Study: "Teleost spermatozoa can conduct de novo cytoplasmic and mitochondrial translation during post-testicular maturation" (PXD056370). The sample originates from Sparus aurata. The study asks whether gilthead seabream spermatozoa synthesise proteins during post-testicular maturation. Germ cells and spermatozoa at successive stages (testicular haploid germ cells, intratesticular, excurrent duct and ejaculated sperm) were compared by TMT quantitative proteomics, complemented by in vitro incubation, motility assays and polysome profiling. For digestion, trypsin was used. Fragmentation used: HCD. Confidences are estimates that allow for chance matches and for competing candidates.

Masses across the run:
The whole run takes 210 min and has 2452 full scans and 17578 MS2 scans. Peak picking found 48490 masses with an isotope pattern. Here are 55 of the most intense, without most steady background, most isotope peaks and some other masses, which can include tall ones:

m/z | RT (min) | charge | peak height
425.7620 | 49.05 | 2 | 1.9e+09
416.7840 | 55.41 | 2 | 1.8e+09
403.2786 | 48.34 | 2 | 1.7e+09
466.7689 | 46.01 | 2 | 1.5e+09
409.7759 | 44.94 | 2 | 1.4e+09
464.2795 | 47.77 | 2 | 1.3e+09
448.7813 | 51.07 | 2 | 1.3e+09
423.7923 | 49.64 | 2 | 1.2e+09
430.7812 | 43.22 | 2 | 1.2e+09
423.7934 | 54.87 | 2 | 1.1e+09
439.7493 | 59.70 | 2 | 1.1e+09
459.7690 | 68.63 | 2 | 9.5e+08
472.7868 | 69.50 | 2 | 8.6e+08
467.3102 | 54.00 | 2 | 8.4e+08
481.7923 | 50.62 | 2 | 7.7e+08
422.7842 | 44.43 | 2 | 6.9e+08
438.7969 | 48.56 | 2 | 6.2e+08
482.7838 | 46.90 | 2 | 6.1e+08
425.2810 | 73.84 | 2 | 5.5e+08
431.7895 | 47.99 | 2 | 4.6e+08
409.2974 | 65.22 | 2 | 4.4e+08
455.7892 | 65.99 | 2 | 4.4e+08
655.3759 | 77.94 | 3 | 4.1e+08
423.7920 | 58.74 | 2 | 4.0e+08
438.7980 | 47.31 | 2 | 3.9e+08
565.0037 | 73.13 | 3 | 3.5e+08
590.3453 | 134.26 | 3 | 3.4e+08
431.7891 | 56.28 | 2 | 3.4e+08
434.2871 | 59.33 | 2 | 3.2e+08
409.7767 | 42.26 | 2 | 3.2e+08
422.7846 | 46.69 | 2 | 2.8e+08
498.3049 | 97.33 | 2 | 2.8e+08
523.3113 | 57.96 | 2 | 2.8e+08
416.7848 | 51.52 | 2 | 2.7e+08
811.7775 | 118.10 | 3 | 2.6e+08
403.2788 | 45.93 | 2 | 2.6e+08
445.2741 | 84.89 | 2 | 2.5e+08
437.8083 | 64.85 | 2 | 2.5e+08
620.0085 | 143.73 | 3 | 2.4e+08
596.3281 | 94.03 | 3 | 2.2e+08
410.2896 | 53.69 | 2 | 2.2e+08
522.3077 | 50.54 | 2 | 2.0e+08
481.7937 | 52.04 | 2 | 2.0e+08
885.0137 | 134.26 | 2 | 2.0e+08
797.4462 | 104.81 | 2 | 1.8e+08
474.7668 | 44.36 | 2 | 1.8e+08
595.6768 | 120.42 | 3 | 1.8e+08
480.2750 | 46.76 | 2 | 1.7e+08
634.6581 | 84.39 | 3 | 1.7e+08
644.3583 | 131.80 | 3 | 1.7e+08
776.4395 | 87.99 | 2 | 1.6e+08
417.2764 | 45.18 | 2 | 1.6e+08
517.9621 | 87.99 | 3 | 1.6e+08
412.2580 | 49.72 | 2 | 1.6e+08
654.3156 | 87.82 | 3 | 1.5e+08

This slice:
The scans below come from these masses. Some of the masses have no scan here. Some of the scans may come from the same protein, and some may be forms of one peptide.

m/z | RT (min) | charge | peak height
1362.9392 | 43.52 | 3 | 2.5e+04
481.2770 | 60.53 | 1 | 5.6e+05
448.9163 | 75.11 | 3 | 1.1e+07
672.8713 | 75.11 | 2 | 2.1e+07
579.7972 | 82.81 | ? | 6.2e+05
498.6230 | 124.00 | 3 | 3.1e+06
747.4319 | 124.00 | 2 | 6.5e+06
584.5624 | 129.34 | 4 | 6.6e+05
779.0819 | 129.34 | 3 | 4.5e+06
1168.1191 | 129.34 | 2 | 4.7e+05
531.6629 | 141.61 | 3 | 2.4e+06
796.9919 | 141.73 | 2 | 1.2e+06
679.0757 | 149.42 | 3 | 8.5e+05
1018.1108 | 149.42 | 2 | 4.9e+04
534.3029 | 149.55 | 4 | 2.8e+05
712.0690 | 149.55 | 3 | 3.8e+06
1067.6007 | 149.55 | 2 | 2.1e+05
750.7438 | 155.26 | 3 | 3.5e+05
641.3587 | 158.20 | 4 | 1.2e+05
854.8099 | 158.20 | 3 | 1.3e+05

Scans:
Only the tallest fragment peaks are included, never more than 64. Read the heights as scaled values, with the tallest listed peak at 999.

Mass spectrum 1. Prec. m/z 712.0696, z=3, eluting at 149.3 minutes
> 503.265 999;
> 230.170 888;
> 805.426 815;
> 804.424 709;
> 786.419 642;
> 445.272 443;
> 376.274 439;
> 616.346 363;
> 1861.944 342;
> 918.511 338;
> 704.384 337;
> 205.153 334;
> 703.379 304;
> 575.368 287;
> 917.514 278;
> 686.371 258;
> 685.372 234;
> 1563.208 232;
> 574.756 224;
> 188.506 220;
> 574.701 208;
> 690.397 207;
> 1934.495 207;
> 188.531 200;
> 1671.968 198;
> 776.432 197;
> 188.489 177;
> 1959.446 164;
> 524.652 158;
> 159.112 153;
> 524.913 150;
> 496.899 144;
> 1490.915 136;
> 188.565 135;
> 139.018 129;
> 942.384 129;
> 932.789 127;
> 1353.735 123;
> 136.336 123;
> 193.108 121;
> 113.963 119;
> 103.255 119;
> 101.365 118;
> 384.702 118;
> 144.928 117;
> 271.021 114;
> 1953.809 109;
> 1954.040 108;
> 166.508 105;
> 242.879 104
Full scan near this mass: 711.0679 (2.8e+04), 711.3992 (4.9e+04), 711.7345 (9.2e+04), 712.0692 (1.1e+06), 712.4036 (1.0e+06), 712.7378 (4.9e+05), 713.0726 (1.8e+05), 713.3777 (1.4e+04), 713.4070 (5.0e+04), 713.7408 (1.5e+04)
Identified fragments: intact tag (230.17), y1 (376.27), b3 (503.27), y3 (575.37), b4 (616.35), b5-H2O (685.37), y4 (690.40), b5 (703.38), a6 (776.43), b6-H2O (786.42), b6 (804.42), y5 (805.43), b7 (917.51), y6 (918.51)
Sequences that fit:
1. [+229.1629]-TGDLSTILSVIDDAQK[+229.1629]	99%
Protein: Phospholipase D family, member 7 (pld7, A0A671YAC6)

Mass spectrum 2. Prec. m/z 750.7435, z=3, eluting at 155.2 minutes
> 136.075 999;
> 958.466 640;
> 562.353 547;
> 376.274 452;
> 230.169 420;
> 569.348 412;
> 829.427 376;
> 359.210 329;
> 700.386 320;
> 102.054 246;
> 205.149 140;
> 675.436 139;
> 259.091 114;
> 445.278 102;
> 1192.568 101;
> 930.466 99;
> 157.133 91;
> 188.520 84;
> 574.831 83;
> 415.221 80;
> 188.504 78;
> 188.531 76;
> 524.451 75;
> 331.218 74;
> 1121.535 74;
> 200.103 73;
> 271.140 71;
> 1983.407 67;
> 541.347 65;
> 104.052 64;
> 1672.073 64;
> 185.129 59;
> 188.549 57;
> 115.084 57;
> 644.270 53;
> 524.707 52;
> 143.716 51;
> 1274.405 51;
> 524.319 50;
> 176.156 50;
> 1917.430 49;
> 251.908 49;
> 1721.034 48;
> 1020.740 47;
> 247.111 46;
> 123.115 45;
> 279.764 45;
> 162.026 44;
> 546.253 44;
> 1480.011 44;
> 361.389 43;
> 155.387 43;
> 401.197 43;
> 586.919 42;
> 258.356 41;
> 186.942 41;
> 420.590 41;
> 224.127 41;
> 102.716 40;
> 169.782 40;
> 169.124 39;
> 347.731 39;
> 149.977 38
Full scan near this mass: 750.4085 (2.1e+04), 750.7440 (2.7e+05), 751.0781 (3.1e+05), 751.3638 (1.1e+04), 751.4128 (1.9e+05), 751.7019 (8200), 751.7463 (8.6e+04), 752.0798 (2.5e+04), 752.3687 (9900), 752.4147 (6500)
Identified fragments: imm(E) (102.05), imm(M) (104.05), imm(Y) (136.08), int. AI-CO (157.13), int. AI (185.13), int. AQ (200.10), intact tag (230.17), int. EE (259.09), int. AAQ (271.14), a1 (331.22), b1 (359.21), y1 (376.27), a3 (541.35), y2 (562.35), b3 (569.35), y3 (675.44), b4 (700.39), b5 (829.43), a6 (930.47), b6 (958.47), b7 (1121.54), b8 (1192.57)
Sequences that fit:
1. [+229.1629]-EPLMEEYAIAAQLWK[+229.1629]	99%
Protein: AMP deaminase (AMPD3, A0A671XF21)

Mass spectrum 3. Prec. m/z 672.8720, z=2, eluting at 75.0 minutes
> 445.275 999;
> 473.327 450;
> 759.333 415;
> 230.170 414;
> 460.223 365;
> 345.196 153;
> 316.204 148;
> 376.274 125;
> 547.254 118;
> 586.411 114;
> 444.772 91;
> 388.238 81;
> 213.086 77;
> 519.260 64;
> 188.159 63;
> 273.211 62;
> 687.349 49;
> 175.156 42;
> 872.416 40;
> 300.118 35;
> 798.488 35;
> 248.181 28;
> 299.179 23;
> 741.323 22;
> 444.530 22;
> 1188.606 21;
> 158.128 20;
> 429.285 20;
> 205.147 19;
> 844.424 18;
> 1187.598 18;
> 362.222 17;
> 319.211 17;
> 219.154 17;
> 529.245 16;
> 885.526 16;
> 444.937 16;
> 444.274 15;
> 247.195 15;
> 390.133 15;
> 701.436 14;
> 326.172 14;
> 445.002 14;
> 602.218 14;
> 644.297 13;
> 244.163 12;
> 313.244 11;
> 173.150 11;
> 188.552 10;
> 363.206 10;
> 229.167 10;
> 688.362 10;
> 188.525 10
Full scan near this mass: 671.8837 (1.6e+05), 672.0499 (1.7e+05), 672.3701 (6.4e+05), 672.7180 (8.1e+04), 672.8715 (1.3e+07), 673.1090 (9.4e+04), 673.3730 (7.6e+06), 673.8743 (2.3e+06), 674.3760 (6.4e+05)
Identified fragments: int. PD (213.09), intact tag (230.17), int. DSP (300.12), int. PDL (326.17), b1 (345.20), y1 (376.27), b2 (460.22), y2 (473.33), a3 (519.26), b3-H2O (529.25), b3 (547.25), y3 (586.41), y4 (701.44), b5-H2O (741.32), b5 (759.33), y5 (798.49), a6 (844.42), b6 (872.42), y6 (885.53)
Sequences that fit:
1. [+229.1629]-DDSPDLPK[+229.1629]	98%
Protein: Albumin (ALB, P02769, Bos taurus), a common contaminant

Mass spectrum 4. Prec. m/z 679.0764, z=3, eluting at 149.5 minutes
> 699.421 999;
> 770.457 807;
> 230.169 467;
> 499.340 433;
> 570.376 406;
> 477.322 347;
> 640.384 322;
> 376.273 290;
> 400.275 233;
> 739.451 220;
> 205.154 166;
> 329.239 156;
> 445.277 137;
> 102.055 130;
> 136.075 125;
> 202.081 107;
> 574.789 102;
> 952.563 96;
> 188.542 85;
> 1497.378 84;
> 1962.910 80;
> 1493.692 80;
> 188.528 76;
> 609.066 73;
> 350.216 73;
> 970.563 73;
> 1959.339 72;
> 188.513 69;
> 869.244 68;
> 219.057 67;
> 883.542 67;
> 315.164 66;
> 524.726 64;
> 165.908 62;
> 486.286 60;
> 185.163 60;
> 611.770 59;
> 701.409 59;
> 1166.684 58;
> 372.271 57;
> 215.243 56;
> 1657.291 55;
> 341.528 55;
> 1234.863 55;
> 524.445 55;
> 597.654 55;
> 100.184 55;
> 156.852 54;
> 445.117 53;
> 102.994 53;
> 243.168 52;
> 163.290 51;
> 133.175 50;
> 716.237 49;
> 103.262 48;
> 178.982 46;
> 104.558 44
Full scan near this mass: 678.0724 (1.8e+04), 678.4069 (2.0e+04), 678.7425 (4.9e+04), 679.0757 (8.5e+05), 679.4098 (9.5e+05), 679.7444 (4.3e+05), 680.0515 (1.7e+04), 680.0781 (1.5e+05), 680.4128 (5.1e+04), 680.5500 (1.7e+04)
Identified fragments: imm(E) (102.06), imm(Y) (136.08), int. SN (202.08), intact tag (230.17), int. LSN (315.16), b1 (329.24), y1 (376.27), b2 (400.28), y2 (477.32), b3 (499.34), b4 (570.38), y3 (640.38), b5 (699.42), y4 (739.45), b6 (770.46), b7 (883.54), b8-H2O (952.56), b8 (970.56)
Sequences that fit:
1. [+229.1629]-VAVAEALSNLVVYTK[+229.1629]	99%
Protein: Phosphoinositide phospholipase C (PLCZ1, A0A671X6G5)

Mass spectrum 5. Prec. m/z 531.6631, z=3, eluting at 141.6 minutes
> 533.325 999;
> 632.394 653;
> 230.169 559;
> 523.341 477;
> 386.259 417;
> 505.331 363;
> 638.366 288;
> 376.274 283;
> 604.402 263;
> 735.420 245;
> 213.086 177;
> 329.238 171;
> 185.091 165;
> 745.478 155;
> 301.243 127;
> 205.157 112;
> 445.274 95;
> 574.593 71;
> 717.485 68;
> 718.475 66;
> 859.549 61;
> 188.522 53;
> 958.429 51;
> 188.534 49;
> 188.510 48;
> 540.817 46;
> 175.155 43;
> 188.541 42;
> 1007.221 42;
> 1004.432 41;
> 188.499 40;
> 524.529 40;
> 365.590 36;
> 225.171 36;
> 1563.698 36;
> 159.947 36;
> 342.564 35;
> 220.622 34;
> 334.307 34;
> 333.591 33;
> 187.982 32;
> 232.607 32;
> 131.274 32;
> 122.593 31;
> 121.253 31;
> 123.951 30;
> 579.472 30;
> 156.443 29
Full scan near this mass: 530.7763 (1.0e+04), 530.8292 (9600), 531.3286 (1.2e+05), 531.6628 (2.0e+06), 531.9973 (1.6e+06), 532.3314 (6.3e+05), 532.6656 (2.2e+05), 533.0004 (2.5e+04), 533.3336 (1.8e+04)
Identified fragments: int. PD-CO (185.09), int. PD (213.09), intact tag (230.17), a1 (301.24), b1 (329.24), y1 (376.27), b2 (386.26), a3 (505.33), y2 (523.34), b3 (533.33), a4 (604.40), b4 (632.39), y3 (638.37), a5 (717.49), y4 (735.42), b5 (745.48)
Sequences that fit:
1. [+229.1629]-VGFVLLPDFK[+229.1629]	99%
Protein: m7GpppX diphosphatase (DCPS, A0A671Y491)

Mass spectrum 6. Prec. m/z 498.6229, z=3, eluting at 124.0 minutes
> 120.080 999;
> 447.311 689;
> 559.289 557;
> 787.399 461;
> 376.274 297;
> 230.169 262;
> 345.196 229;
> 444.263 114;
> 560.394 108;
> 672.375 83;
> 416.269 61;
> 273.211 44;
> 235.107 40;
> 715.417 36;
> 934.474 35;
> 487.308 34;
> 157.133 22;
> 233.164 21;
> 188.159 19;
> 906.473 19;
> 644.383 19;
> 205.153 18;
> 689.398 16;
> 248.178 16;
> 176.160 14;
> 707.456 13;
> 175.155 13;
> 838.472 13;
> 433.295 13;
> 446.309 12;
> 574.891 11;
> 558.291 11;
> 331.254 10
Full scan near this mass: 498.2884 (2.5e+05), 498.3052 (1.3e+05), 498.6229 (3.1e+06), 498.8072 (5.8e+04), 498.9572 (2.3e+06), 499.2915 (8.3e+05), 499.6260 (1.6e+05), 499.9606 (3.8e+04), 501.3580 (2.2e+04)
Identified fragments: imm(F) (120.08), intact tag (230.17), b1 (345.20), y1 (376.27), a2 (416.27), b2 (444.26), y2 (447.31), b3 (559.29), y3 (560.39), a4 (644.38), b4 (672.38), y4 (707.46), b5 (787.40), a6 (906.47), b6 (934.47)
Sequences that fit:
1. [+229.1629]-DVDLDFLAK[+229.1629]	99%
Protein: Transitional endoplasmic reticulum ATPase (VCP, A0A671VWG5)

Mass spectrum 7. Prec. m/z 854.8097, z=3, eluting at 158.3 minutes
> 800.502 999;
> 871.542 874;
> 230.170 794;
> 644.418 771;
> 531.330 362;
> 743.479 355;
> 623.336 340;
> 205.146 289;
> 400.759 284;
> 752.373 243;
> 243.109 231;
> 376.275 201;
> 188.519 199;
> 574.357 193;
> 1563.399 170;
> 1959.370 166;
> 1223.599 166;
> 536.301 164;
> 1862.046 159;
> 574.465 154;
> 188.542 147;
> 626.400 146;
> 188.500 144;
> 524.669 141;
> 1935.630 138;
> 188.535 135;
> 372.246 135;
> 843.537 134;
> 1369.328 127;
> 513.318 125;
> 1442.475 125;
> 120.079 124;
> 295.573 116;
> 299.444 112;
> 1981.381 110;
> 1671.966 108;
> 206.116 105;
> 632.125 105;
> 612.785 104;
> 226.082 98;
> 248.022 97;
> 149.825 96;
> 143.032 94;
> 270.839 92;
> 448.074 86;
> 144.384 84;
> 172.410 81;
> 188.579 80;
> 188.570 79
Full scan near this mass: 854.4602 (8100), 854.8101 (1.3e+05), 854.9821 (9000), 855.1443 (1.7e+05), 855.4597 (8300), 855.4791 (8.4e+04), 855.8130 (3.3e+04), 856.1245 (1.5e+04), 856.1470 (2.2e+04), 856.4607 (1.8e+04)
Identified fragments: intact tag (230.17), int. NQ (243.11), y1 (376.28), b3-H2O (513.32), b3 (531.33), y2 (536.30), y3 (623.34), b4-H2O (626.40), b4 (644.42), b5 (743.48), y4 (752.37), b6 (800.50), a7 (843.54), b7 (871.54), y8 (1223.60)
Sequences that fit:
1. [+229.1629]-TVTLVGAINQILETQESC[+57.0215]K[+229.1629]	99%
Protein: RNA helicase (MOV10, A0A671W8F1)

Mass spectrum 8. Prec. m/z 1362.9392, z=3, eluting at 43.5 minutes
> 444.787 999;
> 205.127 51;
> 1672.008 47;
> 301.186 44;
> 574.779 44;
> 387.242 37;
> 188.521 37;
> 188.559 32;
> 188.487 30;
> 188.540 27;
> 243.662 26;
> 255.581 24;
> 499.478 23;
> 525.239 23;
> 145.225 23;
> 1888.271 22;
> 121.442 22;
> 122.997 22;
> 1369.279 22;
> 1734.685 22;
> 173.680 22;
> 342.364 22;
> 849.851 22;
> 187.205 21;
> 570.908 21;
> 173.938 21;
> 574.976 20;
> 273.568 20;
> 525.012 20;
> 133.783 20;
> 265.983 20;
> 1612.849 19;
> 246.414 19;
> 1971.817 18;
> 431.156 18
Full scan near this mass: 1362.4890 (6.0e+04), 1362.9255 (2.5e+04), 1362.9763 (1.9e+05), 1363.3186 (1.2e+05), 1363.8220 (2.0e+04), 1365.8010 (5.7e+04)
Identified fragments: none made
Sequences that fit: no confident match

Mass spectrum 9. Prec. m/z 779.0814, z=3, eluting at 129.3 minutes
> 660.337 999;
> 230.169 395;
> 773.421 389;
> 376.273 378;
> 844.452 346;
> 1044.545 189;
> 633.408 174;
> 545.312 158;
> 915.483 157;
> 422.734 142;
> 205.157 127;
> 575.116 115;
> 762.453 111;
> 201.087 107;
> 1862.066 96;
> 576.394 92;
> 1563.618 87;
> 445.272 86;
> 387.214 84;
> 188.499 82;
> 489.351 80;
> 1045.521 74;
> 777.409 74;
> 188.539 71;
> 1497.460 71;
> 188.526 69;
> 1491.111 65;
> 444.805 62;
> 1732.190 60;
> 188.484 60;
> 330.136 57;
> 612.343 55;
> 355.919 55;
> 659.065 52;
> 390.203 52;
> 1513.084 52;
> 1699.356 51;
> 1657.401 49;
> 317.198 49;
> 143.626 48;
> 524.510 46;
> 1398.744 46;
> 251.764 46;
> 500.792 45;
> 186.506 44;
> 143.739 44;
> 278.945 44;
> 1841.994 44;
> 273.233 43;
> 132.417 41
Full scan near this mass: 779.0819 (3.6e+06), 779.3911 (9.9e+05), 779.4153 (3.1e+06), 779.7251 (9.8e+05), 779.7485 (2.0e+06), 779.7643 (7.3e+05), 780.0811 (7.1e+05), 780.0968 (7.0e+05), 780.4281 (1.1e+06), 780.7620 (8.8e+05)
Identified fragments: int. AE (201.09), intact tag (230.17), b1 (317.20), int. SGNA (330.14), y1 (376.27), y2 (489.35), b3 (545.31), y3 (576.39), y4 (633.41), b4 (660.34), y5 (762.45), b5 (773.42), b6 (844.45), b7 (915.48), b8 (1044.55)
Sequences that fit:
1. [+229.1629]-SLDDIAAELSSGNAEGSLK[+229.1629]	99%
Protein: Outer dynein arm-docking complex subunit 4 (ODAD4, A0A671XMQ9)

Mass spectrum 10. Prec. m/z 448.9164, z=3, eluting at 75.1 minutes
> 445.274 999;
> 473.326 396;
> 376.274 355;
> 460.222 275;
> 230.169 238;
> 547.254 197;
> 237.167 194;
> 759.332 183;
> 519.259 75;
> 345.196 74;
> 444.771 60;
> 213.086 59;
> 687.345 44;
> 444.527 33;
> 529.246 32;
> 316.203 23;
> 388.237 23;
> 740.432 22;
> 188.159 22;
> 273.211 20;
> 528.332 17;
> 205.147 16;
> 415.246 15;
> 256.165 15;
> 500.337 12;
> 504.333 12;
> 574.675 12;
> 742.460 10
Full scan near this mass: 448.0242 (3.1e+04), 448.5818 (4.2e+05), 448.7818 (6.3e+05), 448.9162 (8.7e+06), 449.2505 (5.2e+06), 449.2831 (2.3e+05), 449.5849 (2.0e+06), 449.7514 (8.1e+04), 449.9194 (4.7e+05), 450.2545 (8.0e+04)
Same neutral mass as scan 3, at another charge and at about the same time. Shared peaks include that scan's b1, b2, b3, b5, y1 and y2.
Identified fragments: int. PD (213.09), intact tag (230.17), y2²⁺ (237.17), b1 (345.20), y1 (376.27), b2 (460.22), y2 (473.33), a3 (519.26), b3-H2O (529.25), b3 (547.25), b5 (759.33)
Sequences that fit:
1. [+229.1629]-DDSPDLPK[+229.1629]	95%
Protein: Albumin (ALB, P02769, Bos taurus), a common contaminant

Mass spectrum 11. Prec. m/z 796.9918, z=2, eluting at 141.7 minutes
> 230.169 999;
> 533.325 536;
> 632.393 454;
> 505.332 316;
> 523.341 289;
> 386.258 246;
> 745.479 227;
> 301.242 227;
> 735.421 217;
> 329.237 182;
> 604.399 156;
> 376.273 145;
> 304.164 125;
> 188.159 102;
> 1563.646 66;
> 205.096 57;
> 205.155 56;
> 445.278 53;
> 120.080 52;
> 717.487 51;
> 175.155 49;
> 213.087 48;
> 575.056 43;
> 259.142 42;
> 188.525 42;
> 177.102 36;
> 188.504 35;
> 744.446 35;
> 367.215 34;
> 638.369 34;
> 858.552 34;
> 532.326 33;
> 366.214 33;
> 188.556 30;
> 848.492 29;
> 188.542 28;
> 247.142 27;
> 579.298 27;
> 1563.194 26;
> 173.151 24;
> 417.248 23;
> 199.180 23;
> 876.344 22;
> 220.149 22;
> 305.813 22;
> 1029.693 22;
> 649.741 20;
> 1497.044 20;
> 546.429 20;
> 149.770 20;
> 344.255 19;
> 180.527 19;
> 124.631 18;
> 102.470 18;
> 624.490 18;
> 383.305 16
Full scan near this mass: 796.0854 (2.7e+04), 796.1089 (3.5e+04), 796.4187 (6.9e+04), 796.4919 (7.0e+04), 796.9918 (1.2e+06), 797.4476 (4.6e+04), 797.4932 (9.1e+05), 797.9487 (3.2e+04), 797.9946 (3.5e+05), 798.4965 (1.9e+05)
Same neutral mass as scan 5, at another charge and at about the same time. The peaks in common include that scan's b2, b3, b4, b5, y1, y2, y3 and y4.
Identified fragments: imm(F) (120.08), int. GF-CO (177.10), int. GF (205.10), int. PD (213.09), intact tag (230.17), int. FV (247.14), a1 (301.24), int. GFV (304.16), b1 (329.24), y1 (376.27), b2 (386.26), int. GFVL (417.25), a3 (505.33), y2 (523.34), b3 (533.33), a4 (604.40), b4 (632.39), y3 (638.37), a5 (717.49), y4 (735.42), b5 (745.48), b6 (858.55)
Sequences that fit:
1. [+229.1629]-VGFVLLPDFK[+229.1629]	99%
Protein: m7GpppX diphosphatase (DCPS, A0A671Y491)

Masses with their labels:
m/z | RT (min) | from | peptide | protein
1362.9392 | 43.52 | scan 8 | unknown | -
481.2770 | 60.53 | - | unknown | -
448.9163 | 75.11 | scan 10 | [+229.1629]-DDSPDLPK[+229.1629] | ALB of Bos taurus, a contaminant
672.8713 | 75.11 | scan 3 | [+229.1629]-DDSPDLPK[+229.1629] | ALB of Bos taurus, a contaminant
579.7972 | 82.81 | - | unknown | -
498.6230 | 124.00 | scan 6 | [+229.1629]-DVDLDFLAK[+229.1629] | VCP
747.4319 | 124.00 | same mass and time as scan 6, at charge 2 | [+229.1629]-DVDLDFLAK[+229.1629] | VCP
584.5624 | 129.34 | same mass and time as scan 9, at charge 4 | [+229.1629]-SLDDIAAELSSGNAEGSLK[+229.1629] | ODAD4
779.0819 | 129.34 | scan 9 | [+229.1629]-SLDDIAAELSSGNAEGSLK[+229.1629] | ODAD4
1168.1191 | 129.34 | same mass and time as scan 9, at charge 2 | [+229.1629]-SLDDIAAELSSGNAEGSLK[+229.1629] | ODAD4
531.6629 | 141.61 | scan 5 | [+229.1629]-VGFVLLPDFK[+229.1629] | DCPS
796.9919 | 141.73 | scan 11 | [+229.1629]-VGFVLLPDFK[+229.1629] | DCPS
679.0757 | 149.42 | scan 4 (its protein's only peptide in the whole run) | [+229.1629]-VAVAEALSNLVVYTK[+229.1629] | PLCZ1 (rests on one peptide)
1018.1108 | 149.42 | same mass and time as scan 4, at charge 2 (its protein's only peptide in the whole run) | [+229.1629]-VAVAEALSNLVVYTK[+229.1629] | PLCZ1 (rests on one peptide)
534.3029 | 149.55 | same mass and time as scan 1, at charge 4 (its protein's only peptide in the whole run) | [+229.1629]-TGDLSTILSVIDDAQK[+229.1629] | pld7 (rests on one peptide)
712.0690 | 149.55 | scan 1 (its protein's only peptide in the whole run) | [+229.1629]-TGDLSTILSVIDDAQK[+229.1629] | pld7 (rests on one peptide)
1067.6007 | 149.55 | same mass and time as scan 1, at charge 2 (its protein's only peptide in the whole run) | [+229.1629]-TGDLSTILSVIDDAQK[+229.1629] | pld7 (rests on one peptide)
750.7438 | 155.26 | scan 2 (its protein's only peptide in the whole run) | [+229.1629]-EPLMEEYAIAAQLWK[+229.1629] | AMPD3 (rests on one peptide)
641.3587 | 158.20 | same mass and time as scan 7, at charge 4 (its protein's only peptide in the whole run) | [+229.1629]-TVTLVGAINQILETQESC[+57.0215]K[+229.1629] | MOV10 (rests on one peptide)
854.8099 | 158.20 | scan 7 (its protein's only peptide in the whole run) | [+229.1629]-TVTLVGAINQILETQESC[+57.0215]K[+229.1629] | MOV10 (rests on one peptide)